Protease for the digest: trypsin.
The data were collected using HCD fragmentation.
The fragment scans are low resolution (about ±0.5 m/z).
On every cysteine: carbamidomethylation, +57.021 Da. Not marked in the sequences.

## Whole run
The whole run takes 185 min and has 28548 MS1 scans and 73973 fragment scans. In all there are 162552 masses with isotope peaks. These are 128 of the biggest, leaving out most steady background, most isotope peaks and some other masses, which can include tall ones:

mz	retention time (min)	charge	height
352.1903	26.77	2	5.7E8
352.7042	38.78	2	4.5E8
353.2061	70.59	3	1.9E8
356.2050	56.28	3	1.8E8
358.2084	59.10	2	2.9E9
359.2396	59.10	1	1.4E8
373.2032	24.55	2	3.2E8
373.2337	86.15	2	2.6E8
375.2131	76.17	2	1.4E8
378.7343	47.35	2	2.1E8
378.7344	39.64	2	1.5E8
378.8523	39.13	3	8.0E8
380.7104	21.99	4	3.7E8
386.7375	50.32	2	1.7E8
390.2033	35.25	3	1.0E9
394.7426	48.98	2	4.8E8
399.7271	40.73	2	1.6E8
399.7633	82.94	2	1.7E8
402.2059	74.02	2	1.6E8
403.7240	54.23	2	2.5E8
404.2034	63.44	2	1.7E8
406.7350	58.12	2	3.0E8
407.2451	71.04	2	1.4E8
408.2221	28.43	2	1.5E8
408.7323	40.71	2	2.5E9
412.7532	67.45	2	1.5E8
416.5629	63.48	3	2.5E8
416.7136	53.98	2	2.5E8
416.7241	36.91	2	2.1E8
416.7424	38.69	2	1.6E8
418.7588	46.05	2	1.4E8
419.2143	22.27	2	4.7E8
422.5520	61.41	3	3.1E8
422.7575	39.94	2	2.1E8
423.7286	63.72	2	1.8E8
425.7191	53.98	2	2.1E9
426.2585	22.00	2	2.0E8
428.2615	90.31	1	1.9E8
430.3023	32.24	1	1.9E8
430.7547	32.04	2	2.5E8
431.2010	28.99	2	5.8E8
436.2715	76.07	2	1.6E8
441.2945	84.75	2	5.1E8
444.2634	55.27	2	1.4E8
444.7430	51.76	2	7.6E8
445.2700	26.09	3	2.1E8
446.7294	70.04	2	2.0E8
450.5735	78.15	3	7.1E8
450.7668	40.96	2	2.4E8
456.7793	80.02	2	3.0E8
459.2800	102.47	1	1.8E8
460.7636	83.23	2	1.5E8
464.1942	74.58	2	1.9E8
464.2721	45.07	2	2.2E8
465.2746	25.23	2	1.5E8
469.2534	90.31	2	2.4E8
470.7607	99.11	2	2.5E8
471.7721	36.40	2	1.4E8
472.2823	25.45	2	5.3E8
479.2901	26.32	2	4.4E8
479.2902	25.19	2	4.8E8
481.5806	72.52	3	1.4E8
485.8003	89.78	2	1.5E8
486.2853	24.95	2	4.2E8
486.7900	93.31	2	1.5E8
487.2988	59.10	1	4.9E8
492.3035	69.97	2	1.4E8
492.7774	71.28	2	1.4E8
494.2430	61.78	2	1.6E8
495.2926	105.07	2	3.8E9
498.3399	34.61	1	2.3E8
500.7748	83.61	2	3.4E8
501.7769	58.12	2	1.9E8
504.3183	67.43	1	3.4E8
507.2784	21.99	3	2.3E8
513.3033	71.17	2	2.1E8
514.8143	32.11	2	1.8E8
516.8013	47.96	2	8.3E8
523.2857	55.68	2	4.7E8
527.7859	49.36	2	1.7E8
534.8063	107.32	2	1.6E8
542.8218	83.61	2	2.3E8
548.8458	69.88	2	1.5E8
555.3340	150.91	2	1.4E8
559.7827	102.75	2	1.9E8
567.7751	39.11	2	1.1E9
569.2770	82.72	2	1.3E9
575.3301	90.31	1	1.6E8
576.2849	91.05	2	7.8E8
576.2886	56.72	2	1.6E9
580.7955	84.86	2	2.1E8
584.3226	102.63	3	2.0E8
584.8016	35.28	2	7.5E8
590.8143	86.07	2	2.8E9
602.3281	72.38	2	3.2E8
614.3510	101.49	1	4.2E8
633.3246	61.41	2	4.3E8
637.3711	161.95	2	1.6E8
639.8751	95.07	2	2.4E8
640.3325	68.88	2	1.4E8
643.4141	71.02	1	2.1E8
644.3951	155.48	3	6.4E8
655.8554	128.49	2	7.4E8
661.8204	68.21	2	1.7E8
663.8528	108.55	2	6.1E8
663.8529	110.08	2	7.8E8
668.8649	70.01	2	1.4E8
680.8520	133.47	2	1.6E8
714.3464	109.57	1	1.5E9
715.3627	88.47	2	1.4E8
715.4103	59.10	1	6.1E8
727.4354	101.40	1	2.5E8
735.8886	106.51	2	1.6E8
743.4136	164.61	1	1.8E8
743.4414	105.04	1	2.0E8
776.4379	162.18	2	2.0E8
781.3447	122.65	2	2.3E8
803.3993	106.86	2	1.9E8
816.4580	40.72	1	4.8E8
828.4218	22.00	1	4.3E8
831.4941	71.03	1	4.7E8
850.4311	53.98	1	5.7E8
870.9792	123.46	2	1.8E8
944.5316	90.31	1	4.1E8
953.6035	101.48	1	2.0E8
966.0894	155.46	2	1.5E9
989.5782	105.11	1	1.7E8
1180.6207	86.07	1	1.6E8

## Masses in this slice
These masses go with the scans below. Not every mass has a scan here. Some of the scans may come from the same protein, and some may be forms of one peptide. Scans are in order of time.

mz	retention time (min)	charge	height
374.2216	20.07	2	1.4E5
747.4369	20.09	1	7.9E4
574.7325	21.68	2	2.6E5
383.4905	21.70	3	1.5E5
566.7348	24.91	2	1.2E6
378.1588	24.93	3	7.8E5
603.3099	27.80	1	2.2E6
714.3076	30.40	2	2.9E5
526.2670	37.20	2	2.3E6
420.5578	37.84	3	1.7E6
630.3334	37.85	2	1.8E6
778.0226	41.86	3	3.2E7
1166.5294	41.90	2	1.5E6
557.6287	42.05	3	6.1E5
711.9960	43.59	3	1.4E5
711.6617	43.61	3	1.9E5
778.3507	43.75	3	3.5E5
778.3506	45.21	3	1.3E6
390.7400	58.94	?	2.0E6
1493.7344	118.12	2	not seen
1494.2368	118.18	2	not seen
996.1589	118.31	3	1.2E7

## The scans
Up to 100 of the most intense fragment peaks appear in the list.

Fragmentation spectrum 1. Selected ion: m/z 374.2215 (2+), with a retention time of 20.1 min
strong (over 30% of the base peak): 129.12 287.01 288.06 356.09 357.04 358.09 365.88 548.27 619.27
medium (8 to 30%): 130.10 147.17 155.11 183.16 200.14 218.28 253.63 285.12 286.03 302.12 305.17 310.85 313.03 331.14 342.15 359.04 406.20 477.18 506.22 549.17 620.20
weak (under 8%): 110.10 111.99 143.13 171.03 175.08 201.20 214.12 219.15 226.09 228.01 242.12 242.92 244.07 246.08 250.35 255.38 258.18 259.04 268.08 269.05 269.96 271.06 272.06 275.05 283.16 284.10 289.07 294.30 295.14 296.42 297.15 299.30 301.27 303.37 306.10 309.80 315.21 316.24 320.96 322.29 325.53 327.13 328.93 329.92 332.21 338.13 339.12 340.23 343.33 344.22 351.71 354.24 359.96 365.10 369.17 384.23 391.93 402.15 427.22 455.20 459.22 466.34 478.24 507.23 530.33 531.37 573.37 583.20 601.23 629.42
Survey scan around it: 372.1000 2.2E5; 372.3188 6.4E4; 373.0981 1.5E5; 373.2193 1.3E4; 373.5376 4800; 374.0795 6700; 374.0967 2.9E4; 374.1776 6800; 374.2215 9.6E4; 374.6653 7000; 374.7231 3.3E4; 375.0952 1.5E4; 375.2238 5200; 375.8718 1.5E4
ID: KAAATSAK
Probability correct: 99%
Explained peaks: 129.12 is y(1)-18, 147.17 is y(1), 183.16 is b(2)-17, 200.14 is b(2), 305.17 is y(3), 342.15 is b(4), 406.20 is y(4), 459.22 is y(5)-18, 477.18 is y(5), 478.24 is y(5) M+1, 548.27 is y(6), 549.17 is y(6) M+1, 619.27 is y(7), 620.20 is y(7) M+1

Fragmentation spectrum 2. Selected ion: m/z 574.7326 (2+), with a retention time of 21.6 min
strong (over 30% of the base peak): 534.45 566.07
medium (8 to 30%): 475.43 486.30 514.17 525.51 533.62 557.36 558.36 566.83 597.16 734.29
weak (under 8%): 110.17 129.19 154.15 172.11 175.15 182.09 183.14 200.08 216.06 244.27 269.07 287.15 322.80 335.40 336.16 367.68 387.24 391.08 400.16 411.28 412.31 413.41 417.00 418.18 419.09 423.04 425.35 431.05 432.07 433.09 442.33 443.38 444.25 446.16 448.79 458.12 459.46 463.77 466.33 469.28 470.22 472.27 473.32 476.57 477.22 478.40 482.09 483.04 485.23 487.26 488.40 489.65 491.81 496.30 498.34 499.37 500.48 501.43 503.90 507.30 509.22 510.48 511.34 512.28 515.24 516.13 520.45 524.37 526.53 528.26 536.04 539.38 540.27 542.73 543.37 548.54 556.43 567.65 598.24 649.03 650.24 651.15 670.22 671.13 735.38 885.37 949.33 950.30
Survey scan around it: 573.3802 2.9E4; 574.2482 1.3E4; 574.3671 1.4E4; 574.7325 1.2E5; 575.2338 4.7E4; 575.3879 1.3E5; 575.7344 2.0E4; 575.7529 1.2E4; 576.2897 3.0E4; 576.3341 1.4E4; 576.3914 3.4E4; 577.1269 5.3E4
ID: QASQHDM(+15.99)CR
Probability correct: 99%
Protein: Histone deacetylase 3 (Hdac3, O88895)
Explained peaks: 110.17 is imm H, 172.11 is a(2), 175.15 is y(1), 182.09 is b(2)-18, 200.08 is b(2), 269.07 is b(3)-18, 287.15 is b(3), 475.43 is y(7)^2, 482.09 is y(3), 483.04 is y(3) M+1, 534.45 is b(5)-18, 566.07 is p-18^2, 597.16 is y(4), 598.24 is y(4) M+1, 650.24 is b(6)-17, 734.29 is y(5), 735.38 is y(5) M+1, 949.33 is y(7), 950.30 is y(7) M+1

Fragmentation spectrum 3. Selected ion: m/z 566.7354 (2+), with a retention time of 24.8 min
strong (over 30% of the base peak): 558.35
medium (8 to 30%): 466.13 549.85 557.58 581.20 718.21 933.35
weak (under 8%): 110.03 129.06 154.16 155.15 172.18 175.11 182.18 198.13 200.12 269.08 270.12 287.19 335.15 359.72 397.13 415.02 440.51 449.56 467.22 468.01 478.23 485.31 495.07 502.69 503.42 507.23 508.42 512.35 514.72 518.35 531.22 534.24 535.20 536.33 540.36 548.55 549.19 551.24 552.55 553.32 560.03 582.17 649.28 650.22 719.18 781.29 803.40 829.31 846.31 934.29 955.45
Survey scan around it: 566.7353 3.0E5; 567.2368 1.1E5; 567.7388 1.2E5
Against scan 2, this peptide measures about 15.99 Da lighter. Recurring here: that scan's b(2), b(3) and y(1). Moved by the same mass: that scan's y(3) to 466.13, y(4) to 581.20, y(5) to 718.21, y(7) to 933.35.
ID: QASQHDMCR
Probability correct: 99%
Protein: Histone deacetylase 3 (Hdac3, O88895)
Explained peaks: 172.18 is a(2), 175.11 is y(1), 182.18 is b(2)-18, 200.12 is b(2), 287.19 is b(3), 335.15 is y(2), 359.72 is y(5)^2, 466.13 is y(3), 502.69 is y(8)^2, 535.20 is b(5)-17, 557.58 is p-18^2, 581.20 is y(4), 582.17 is y(4) M+1, 650.22 is b(6)-17, 718.21 is y(5), 719.18 is y(5) M+1, 846.31 is y(6), 933.35 is y(7), 934.29 is y(7) M+1

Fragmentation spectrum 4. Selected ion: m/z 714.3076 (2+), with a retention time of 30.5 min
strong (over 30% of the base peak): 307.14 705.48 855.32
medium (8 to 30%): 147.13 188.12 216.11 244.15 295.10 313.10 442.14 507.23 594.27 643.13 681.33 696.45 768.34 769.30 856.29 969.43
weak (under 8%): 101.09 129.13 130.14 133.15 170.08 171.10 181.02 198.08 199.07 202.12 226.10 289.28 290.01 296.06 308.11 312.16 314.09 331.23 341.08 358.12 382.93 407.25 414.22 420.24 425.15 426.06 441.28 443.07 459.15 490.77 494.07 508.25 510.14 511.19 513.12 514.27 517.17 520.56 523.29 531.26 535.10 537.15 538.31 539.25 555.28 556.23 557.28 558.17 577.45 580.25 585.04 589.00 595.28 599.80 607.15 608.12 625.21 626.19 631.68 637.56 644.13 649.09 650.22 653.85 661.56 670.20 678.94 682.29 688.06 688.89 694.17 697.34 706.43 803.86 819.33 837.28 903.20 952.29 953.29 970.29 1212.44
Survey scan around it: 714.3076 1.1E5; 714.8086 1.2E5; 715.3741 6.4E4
ID: QSNENSSSSSICK
Probability correct: 99%
Explained peaks: 101.09 is a(1), 129.13 is y(1)-18, 147.13 is y(1), 188.12 is a(2), 198.08 is b(2)-18, 216.11 is b(2), 307.14 is y(2), 312.16 is b(3)-18, 313.10 is b(3)-17, 420.24 is y(3), 442.14 is b(4)-17, 443.07 is b(4)-17 M+1, 459.15 is b(4), 507.23 is y(4), 508.25 is y(4) M+1, 555.28 is b(5)-18, 556.23 is b(5)-17, 557.28 is b(5)-17 M+1, 594.27 is y(5), 595.28 is y(5) M+1, 643.13 is b(6)-17, 644.13 is b(6)-17 M+1, 681.33 is y(6), 682.29 is y(6) M+1, 705.48 is p-18^2, 768.34 is y(7), 769.30 is y(7) M+1, 855.32 is y(8), 856.29 is y(8) M+1, 969.43 is y(9), 970.29 is y(9) M+1, 1212.44 is y(11)

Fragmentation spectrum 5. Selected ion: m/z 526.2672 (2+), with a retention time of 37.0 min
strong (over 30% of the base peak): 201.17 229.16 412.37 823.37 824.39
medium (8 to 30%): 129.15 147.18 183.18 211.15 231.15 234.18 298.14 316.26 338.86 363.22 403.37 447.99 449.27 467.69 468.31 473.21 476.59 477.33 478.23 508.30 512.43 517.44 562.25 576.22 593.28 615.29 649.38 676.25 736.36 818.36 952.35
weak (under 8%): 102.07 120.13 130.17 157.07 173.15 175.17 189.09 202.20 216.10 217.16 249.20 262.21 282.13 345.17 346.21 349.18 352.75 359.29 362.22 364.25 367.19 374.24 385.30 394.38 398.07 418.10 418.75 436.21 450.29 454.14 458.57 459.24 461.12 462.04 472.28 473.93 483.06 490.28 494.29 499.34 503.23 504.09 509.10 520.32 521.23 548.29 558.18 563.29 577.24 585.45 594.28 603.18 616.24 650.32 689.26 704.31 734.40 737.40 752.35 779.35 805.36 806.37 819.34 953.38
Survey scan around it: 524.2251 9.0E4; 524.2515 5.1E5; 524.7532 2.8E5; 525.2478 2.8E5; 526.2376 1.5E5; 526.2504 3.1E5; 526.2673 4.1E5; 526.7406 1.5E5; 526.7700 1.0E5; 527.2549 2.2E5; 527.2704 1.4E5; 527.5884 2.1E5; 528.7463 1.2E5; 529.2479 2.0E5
ID: EVSSSLSQSK
Probability correct: 99%
Explained peaks: 102.07 is a(1), 129.15 is y(1)-18, 147.18 is y(1), 201.17 is a(2), 211.15 is b(2)-18, 217.16 is y(2)-17, 229.16 is b(2), 234.18 is y(2), 298.14 is b(3)-18, 316.26 is b(3), 345.17 is y(3)-17, 362.22 is y(3), 403.37 is y(8)-18^2 or b(4), 412.37 is y(8)^2, 449.27 is y(4), 450.29 is y(4) M+1, 472.28 is b(5)-18, 490.28 is b(5), 517.44 is p-18^2, 562.25 is y(5), 563.29 is y(5) M+1, 649.38 is y(6), 650.32 is y(6) M+1, 736.36 is y(7), 737.40 is y(7) M+1, 818.36 is b(8), 819.34 is b(8) M+1, 823.37 is y(8), 824.39 is y(8) M+1

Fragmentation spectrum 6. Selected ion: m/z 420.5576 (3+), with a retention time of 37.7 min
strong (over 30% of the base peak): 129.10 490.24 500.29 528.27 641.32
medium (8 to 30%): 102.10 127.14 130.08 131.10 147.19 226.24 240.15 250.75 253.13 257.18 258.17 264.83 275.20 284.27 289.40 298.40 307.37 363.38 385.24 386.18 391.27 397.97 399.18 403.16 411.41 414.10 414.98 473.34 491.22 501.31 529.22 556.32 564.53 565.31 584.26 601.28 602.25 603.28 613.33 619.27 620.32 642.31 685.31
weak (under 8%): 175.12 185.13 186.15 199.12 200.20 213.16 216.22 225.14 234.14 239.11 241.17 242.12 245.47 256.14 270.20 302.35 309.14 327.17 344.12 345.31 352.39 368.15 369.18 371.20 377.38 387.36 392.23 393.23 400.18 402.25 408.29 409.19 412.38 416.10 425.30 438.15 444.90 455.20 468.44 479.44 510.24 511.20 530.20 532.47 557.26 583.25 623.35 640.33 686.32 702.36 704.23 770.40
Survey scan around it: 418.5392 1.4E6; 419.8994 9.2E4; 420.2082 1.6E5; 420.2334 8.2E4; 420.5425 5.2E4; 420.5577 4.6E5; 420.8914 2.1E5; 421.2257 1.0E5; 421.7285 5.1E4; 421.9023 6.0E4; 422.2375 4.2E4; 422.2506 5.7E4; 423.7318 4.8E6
ID: LREELESQQK
Probability correct: 99%
Explained peaks: 129.10 is y(1)-18, 147.19 is y(1), 253.13 is b(2)-17, 257.18 is y(2)-18, 258.17 is y(2)-17, 264.83 is b(4)^2, 270.20 is b(2), 275.20 is y(2), 371.20 is a(3), 385.24 is y(3)-18, 386.18 is y(3)-17 or b(6)^2, 403.16 is y(3), 490.24 is y(4), 491.22 is y(4) M+1, 500.29 is a(4), 510.24 is b(4)-18, 528.27 is b(4), 529.22 is b(4) M+1, 619.27 is y(5), 620.32 is y(5) M+1, 623.35 is b(5)-18, 641.32 is b(5), 642.31 is b(5) M+1, 770.40 is b(6)

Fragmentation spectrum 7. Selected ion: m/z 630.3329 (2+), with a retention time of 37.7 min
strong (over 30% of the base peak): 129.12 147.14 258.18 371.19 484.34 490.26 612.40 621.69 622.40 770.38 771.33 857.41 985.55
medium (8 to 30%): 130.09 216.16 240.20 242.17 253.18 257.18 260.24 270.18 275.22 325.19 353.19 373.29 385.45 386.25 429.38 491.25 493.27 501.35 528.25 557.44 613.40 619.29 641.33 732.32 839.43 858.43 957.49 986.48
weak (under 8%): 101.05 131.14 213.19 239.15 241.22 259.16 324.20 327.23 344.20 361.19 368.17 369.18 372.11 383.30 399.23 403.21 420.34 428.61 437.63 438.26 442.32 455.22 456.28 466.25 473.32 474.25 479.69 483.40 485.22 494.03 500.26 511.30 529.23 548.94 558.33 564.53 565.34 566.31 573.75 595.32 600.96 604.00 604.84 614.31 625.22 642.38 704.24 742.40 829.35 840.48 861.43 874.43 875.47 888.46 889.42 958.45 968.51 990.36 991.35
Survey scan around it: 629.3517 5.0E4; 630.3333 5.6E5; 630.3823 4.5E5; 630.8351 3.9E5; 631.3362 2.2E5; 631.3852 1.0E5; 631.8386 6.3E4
The same neutral mass as scan 6, in a different charge state and at about the same time. Recurring here: that scan's b(4), b(5), b(6), y(1), y(2), y(3), y(4) and y(5).
ID: LREELESQQK
Probability correct: 99%
Explained peaks: 129.12 is y(1)-18, 147.14 is y(1), 242.17 is a(2), 253.18 is b(2)-17, 257.18 is y(2)-18, 258.18 is y(2)-17, 270.18 is b(2), 275.22 is y(2), 371.19 is a(3), 399.23 is b(3), 403.21 is y(3), 429.38 is b(7)^2, 473.32 is y(4)-17, 490.26 is y(4), 491.25 is y(4) M+1, 493.27 is b(8)^2, 500.26 is a(4), 511.30 is b(4)-17, 528.25 is b(4), 529.23 is b(4) M+1, 557.44 is b(9)^2, 619.29 is y(5), 621.69 is p-18^2, 641.33 is b(5), 642.38 is b(5) M+1, 732.32 is y(6), 742.40 is a(6), 770.38 is b(6), 771.33 is b(6) M+1, 839.43 is b(7)-18, 857.41 is b(7), 858.43 is b(7) M+1, 861.43 is y(7), 957.49 is a(8), 968.51 is b(8)-17, 985.55 is b(8), 986.48 is b(8) M+1

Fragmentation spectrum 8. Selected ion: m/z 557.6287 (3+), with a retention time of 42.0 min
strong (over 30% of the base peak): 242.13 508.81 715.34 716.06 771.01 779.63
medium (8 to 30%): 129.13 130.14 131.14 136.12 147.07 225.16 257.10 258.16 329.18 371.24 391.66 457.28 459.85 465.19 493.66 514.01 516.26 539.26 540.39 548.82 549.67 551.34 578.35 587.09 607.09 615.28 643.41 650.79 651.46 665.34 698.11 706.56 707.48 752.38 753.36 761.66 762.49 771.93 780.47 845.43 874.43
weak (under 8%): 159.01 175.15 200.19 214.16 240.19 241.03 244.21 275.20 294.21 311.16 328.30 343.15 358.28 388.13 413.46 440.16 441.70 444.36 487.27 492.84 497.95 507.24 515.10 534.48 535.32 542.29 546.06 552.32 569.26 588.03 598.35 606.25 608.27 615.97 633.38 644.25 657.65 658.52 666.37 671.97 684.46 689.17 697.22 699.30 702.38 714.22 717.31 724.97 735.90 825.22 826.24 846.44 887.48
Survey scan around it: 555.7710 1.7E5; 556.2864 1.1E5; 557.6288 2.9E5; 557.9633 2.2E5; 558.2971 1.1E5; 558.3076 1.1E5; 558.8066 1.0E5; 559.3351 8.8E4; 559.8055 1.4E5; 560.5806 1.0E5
ID: IQEAQQKEEAQLQK
Probability correct: 99%
Explained peaks: 147.07 is y(1), 214.16 is a(2), 242.13 is b(2), 257.10 is y(2)-18, 275.20 is y(2), 343.15 is a(3), 371.24 is b(3), 388.13 is y(3), 487.27 is y(8)^2, 516.26 is y(4), 551.34 is y(9)^2, 578.35 is b(10)^2, 615.28 is y(10)^2, 650.79 is y(11)^2, 715.34 is y(12)^2, 779.63 is y(13)^2, 845.43 is y(7), 846.44 is y(7) M+1

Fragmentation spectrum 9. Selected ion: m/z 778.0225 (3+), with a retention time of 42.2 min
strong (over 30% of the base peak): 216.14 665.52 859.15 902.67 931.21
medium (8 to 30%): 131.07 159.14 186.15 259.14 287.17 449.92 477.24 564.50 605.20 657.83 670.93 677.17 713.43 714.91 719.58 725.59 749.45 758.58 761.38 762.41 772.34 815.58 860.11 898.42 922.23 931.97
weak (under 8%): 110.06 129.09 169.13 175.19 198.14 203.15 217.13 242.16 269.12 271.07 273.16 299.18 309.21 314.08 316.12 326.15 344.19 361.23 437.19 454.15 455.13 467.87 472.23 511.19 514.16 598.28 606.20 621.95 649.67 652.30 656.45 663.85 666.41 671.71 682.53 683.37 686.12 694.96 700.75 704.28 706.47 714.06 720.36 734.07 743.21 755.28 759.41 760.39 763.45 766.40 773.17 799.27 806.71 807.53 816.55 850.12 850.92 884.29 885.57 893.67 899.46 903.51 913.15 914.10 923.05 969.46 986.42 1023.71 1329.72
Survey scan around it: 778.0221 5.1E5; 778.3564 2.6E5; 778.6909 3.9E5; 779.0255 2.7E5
ID: SAGAGQGSSNSVSDTGAHGVQGSSAR
Probability correct: 99%
Explained peaks: 110.06 is imm H, 131.07 is a(2), 159.14 is b(2), 175.19 is y(1), 198.14 is b(3)-18, 216.14 is b(3), 259.14 is a(4), 269.12 is b(4)-18, 287.17 is b(4), 326.15 is b(5)-18, 344.19 is b(5), 449.92 is y(9)^2, 455.13 is b(6)-17, 472.23 is b(6), 477.24 is y(5), 511.19 is b(7)-18, 564.50 is y(12)^2, 598.28 is b(8)-18, 605.20 is y(6), 606.20 is y(6) M+1, 621.95 is y(13)^2, 665.52 is y(14)^2, 704.28 is y(7), 714.91 is y(15)^2, 725.59 is y(24)^3, 749.45 is y(16)-18^2 or y(25)^3, 758.58 is y(16)^2, 761.38 is y(8), 762.41 is y(8) M+1, 772.34 is p-18^3, 815.58 is y(17)^2, 859.15 is y(18)^2, 898.42 is y(9), 899.46 is y(9) M+1, 902.67 is y(19)^2, 931.21 is y(20)^2, 969.46 is y(10), 1329.72 is y(14)

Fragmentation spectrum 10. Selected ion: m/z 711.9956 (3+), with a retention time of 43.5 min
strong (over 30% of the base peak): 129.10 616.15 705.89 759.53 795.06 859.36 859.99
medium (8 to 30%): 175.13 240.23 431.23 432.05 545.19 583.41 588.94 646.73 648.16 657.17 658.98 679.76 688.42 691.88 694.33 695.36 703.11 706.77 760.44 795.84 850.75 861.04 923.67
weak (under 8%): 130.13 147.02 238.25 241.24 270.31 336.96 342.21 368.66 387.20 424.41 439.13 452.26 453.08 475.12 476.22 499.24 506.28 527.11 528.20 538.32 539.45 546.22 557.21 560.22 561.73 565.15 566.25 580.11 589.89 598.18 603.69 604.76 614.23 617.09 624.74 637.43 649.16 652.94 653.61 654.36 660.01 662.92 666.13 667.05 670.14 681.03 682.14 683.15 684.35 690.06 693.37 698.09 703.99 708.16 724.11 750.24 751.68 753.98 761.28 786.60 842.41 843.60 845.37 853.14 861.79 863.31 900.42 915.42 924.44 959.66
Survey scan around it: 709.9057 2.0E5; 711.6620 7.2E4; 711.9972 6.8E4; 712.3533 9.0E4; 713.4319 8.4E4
ID: ASEKEAPEDTVDAGEEGSRR as its M+1 isotope
Probability correct: 99%
Explained peaks: 175.13 is y(1), 431.23 is y(8)^2 or y(12)^3, 475.12 is y(4), 545.19 is b(5), 546.22 is b(5) M+1, 588.94 is y(11)^2, 616.15 is b(6) or y(17)^3, 646.73 is y(12)^2, 658.98 is y(18)^3, 691.88 is b(14)-18^2, 705.89 is p-18^3, 759.53 is y(14)^2, 795.06 is y(15)^2, 842.41 is b(8), 859.36 is y(16)^2, 923.67 is y(17)^2

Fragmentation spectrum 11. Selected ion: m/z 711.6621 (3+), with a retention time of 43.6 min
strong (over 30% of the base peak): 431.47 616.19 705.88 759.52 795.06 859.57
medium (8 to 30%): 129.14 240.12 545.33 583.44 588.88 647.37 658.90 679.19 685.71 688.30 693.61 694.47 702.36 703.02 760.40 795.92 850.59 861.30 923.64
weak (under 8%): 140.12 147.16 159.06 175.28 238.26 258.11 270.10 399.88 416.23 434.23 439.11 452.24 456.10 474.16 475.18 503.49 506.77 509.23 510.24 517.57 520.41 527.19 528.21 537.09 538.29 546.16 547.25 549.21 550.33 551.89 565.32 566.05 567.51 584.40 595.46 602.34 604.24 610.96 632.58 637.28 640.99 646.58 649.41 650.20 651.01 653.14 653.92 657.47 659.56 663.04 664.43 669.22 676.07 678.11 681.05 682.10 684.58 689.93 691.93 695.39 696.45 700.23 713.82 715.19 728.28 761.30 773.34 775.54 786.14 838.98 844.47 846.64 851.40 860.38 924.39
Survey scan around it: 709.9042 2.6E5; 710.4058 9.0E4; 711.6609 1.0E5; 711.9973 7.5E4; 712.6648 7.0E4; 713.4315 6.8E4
ID: ASEKEAPEDTVDAGEEGSRR
Probability correct: 99%
Explained peaks: 159.06 is b(2), 416.23 is b(4), 431.47 is y(12)^3 or y(8)^2, 545.33 is b(5), 546.16 is b(5) M+1, 588.88 is y(11)^2, 604.24 is y(5), 616.19 is b(6), 658.90 is y(18)^3, 688.30 is y(19)^3, 705.88 is p-18^3, 759.52 is y(14)^2, 795.06 is y(15)^2, 859.57 is y(16)^2, 861.30 is y(8), 923.64 is y(17)^2

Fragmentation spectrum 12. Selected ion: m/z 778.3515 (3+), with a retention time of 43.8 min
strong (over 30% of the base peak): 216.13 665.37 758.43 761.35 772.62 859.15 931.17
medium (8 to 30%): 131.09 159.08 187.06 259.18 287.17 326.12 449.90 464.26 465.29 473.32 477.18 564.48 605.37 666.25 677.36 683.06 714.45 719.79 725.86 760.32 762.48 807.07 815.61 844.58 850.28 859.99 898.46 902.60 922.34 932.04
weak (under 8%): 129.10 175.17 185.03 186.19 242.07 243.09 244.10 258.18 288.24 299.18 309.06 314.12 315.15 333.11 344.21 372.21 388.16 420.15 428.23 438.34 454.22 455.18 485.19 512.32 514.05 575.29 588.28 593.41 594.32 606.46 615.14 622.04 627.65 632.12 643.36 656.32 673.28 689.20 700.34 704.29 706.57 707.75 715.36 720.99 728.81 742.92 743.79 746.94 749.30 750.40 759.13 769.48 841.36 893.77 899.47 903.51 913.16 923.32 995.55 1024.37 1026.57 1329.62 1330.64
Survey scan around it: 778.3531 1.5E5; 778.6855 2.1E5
Compared with scan 9, the neutral mass is about 0.99 Da heavier. Shared peaks include scan 9's y(9)^2, y(12)^2, y(14), y(14)^2, y(16)^2, y(18)^2, y(20)^2 and y(24)^3.
ID: SAGAGQGSSN(+0.98)SVSDTGAHGVQGSSAR
Probability correct: 50%
Lower-ranked matches: SAGAGQ(+0.98)GSSNSVSDTGAHGVQGSSAR (45%)
Localization is not certain.
Explained peaks (best match): 131.09 is a(2), 159.08 is b(2), 175.17 is y(1), 216.13 is b(3), 259.18 is a(4), 287.17 is b(4), 315.15 is y(3)-18, 326.12 is b(5)-18, 333.11 is y(3), 344.21 is b(5), 420.15 is y(4), 449.90 is y(9)^2, 454.22 is b(6)-18, 455.18 is b(6)-17, 477.18 is y(5), 564.48 is y(12)^2, 605.37 is y(6), 606.46 is y(6) M+1, 665.37 is y(14)^2, 683.06 is b(16)^2 or y(22)^3, 704.29 is y(7), 725.86 is y(24)^3, 758.43 is y(16)^2, 761.35 is y(8), 762.48 is y(8) M+1, 772.62 is p-18^3, 807.07 is y(17)-18^2 or b(19)-17^2, 815.61 is b(19)^2, 859.15 is y(18)^2, 898.46 is y(9), 899.47 is y(9) M+1, 931.17 is y(20)^2, 995.55 is y(21)^2, 1026.57 is y(11), 1329.62 is y(14)

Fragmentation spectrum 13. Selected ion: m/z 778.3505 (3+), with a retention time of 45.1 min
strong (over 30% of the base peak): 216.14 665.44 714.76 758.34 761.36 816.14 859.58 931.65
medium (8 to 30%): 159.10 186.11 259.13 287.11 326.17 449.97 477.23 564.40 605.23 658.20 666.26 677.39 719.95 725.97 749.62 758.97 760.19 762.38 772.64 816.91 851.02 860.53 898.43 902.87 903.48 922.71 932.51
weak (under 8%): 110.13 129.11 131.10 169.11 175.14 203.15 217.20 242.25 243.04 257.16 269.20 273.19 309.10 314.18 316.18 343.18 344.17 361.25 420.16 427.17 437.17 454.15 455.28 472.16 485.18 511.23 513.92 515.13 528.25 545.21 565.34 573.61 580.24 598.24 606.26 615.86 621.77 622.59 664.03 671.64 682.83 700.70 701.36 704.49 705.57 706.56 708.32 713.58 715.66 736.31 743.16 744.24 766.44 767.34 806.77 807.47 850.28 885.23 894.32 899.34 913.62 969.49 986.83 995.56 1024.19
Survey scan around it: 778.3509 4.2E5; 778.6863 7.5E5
Against scan 9, the neutral mass is about 0.98 Da heavier. The peaks in common include that scan's y(13)^2, y(14)^2, y(15)^2, y(16)^2, y(18)^2, y(19)^2, y(20)^2 and y(24)^3.
ID: SAGAGQGSSN(+0.98)SVSDTGAHGVQGSSAR
Probability correct: 95%
Explained peaks: 110.13 is imm H, 131.10 is a(2), 159.10 is b(2), 175.14 is y(1), 216.14 is b(3), 259.13 is a(4), 287.11 is b(4), 326.17 is b(5)-18, 344.17 is b(5), 420.16 is y(4), 449.97 is y(9)^2, 454.15 is b(6)-18, 472.16 is b(6), 477.23 is y(5), 511.23 is b(7)-18, 564.40 is y(12)^2, 598.24 is b(8)-18, 605.23 is y(6), 606.26 is y(6) M+1, 621.77 is y(13)^2, 665.44 is y(14)^2, 714.76 is y(15)^2, 725.97 is y(24)^3, 749.62 is y(25)^3 or y(16)-18^2, 758.34 is y(16)^2, 761.36 is y(8), 762.38 is y(8) M+1, 772.64 is p-18^3, 816.14 is y(17)^2, 859.58 is y(18)^2, 898.43 is y(9), 899.34 is y(9) M+1, 902.87 is y(19)^2, 931.65 is y(20)^2, 969.49 is y(10), 995.56 is y(21)^2

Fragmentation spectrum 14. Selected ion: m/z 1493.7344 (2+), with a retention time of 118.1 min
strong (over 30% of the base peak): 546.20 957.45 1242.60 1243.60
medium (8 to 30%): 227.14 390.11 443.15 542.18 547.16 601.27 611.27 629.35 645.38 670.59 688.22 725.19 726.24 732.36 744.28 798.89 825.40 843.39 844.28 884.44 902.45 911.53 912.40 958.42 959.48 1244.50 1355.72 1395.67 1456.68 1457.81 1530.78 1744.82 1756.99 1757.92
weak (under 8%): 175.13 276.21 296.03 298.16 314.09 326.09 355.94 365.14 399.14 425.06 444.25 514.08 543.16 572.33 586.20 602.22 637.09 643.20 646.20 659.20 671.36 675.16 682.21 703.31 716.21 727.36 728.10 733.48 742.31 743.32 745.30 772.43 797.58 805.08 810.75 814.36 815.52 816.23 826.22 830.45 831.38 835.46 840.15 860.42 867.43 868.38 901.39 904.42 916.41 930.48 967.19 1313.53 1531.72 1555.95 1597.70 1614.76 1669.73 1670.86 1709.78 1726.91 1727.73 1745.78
ID: TEAPESEVSNSVSNVTIPSTPQSVGVNTR
Probability correct: 99%
Explained peaks: 175.13 is y(1), 276.21 is y(2), 390.11 is y(3), 399.14 is b(4), 546.20 is y(5), 547.16 is y(5) M+1, 645.38 is y(6), 646.20 is y(6) M+1, 716.21 is a(7), 726.24 is b(7)-18, 727.36 is b(7)-18 M+1, 732.36 is y(7), 733.48 is y(7) M+1, 744.28 is b(7), 745.30 is b(7) M+1, 825.40 is b(8)-18, 826.22 is b(8)-18 M+1, 835.46 is y(16)^2, 843.39 is b(8), 844.28 is b(8) M+1, 860.42 is y(8), 902.45 is a(9), 930.48 is b(9), 957.45 is y(9), 958.42 is y(9) M+1, 1242.60 is y(12), 1243.60 is y(12) M+1, 1355.72 is y(13), 1456.68 is y(14), 1457.81 is y(14) M+1, 1530.78 is b(15), 1531.72 is b(15) M+1, 1555.95 is y(15), 1614.76 is b(16)-17, 1669.73 is y(16), 1670.86 is y(16) M+1, 1726.91 is b(17)-18, 1727.73 is b(17)-17, 1744.82 is b(17), 1745.78 is b(17) M+1, 1756.99 is y(17), 1757.92 is y(17) M+1

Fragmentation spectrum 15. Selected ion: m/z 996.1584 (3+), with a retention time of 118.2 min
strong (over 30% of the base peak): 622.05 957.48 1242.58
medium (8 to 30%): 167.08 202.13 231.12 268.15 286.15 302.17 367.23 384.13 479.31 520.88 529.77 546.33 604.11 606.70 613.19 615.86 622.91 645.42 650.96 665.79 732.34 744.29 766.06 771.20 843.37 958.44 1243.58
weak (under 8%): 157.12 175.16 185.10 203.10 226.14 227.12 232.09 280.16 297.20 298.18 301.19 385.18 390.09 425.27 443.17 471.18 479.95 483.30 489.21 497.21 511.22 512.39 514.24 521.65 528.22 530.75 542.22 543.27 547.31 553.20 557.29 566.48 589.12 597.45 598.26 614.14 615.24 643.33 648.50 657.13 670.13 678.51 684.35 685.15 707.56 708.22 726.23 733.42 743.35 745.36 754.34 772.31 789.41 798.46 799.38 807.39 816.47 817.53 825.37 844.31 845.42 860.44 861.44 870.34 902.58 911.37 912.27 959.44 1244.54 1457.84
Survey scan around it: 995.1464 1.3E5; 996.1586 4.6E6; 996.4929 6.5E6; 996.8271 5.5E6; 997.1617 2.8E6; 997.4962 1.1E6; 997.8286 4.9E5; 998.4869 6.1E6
Same neutral mass as scan 14, in a different charge state and at about the same time. Shared peaks include that scan's b(8), y(1), y(5), y(6), y(7), y(8), y(9) and y(12).
ID: TEAPESEVSNSVSNVTIPSTPQSVGVNTR
Probability correct: 99%
Explained peaks: 157.12 is y(1)-18, 175.16 is y(1), 231.12 is b(2), 302.17 is b(3), 479.31 is y(9)^2, 489.21 is y(4), 528.22 is b(5), 529.77 is y(10)^2, 546.33 is y(5), 547.31 is y(5) M+1, 615.24 is b(6), 615.86 is b(12)^2, 622.05 is y(12)^2, 645.42 is y(6), 732.34 is y(7), 733.42 is y(7) M+1, 744.29 is b(7), 745.36 is b(7) M+1, 766.06 is b(15)^2, 816.47 is b(16)^2, 825.37 is b(8)-18, 843.37 is b(8), 844.31 is b(8) M+1, 860.44 is y(8), 861.44 is y(8) M+1, 957.48 is y(9), 958.44 is y(9) M+1, 1242.58 is y(12), 1243.58 is y(12) M+1

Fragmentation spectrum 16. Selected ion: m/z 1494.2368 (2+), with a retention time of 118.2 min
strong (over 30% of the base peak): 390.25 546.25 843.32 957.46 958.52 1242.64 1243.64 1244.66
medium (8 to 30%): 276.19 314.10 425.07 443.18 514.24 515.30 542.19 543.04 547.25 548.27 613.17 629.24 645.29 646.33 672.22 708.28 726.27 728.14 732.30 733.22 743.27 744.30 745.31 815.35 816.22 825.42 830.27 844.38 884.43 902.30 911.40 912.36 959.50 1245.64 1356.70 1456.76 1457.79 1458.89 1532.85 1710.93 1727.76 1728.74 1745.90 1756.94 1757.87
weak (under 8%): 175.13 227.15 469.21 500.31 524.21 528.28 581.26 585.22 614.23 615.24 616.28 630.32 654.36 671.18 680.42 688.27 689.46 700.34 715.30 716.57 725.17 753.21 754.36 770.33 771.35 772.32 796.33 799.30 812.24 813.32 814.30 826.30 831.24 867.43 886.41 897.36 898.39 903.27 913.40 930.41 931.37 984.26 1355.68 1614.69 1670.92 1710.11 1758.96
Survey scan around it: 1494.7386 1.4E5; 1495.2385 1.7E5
ID: TEAPESEVSNSVSNVTIPSTPQSVGVNTR as its M+1 isotope
Probability correct: 90%
Lower-ranked matches: TEAPESEVSNSVSN(+0.98)VTIPSTPQSVGVNTR (5%)
Deamidation and a 13C precursor both add about 1 Da.
Explained peaks (best match): 175.13 is y(1), 276.19 is y(2), 390.25 is y(3), 500.31 is a(5), 546.25 is y(5), 547.25 is y(5) M+1, 615.24 is b(6), 645.29 is y(6), 715.30 is y(7)-17, 726.27 is b(7)-18, 732.30 is y(7), 733.22 is y(7) M+1, 744.30 is b(7), 745.31 is b(7) M+1, 815.35 is a(8), 825.42 is b(8)-18, 843.32 is b(8), 844.38 is b(8) M+1, 902.30 is a(9), 912.36 is b(9)-18, 930.41 is b(9), 957.46 is y(9), 1242.64 is y(12), 1355.68 is y(13), 1456.76 is y(14), 1614.69 is b(16)-17, 1727.76 is b(17)-17, 1728.74 is b(17)-17 M+1, 1756.94 is y(17)

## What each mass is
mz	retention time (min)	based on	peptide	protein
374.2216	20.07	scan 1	KAAATSAK	-
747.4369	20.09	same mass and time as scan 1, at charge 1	KAAATSAK	-
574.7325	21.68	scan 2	QASQHDM(+15.99)CR	Hdac3
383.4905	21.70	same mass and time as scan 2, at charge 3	QASQHDM(+15.99)CR	Hdac3
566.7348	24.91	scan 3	QASQHDMCR	Hdac3
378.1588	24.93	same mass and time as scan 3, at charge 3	QASQHDMCR	Hdac3
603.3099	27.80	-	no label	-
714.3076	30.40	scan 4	QSNENSSSSSICK	-
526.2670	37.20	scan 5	EVSSSLSQSK	-
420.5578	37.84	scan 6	LREELESQQK	-
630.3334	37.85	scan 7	LREELESQQK	-
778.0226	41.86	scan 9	SAGAGQGSSNSVSDTGAHGVQGSSAR	-
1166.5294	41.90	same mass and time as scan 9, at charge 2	SAGAGQGSSNSVSDTGAHGVQGSSAR	-
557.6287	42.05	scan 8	IQEAQQKEEAQLQK	-
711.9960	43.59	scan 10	ASEKEAPEDTVDAGEEGSRR as its M+1 isotope	-
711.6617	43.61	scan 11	ASEKEAPEDTVDAGEEGSRR	-
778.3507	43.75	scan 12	SAGAGQGSSN(+0.98)SVSDTGAHGVQGSSAR (site uncertain)	-
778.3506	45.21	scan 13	SAGAGQGSSN(+0.98)SVSDTGAHGVQGSSAR	-
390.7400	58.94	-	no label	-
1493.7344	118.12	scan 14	TEAPESEVSNSVSNVTIPSTPQSVGVNTR	-
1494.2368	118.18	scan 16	TEAPESEVSNSVSNVTIPSTPQSVGVNTR as its M+1 isotope	-
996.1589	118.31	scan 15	TEAPESEVSNSVSNVTIPSTPQSVGVNTR	-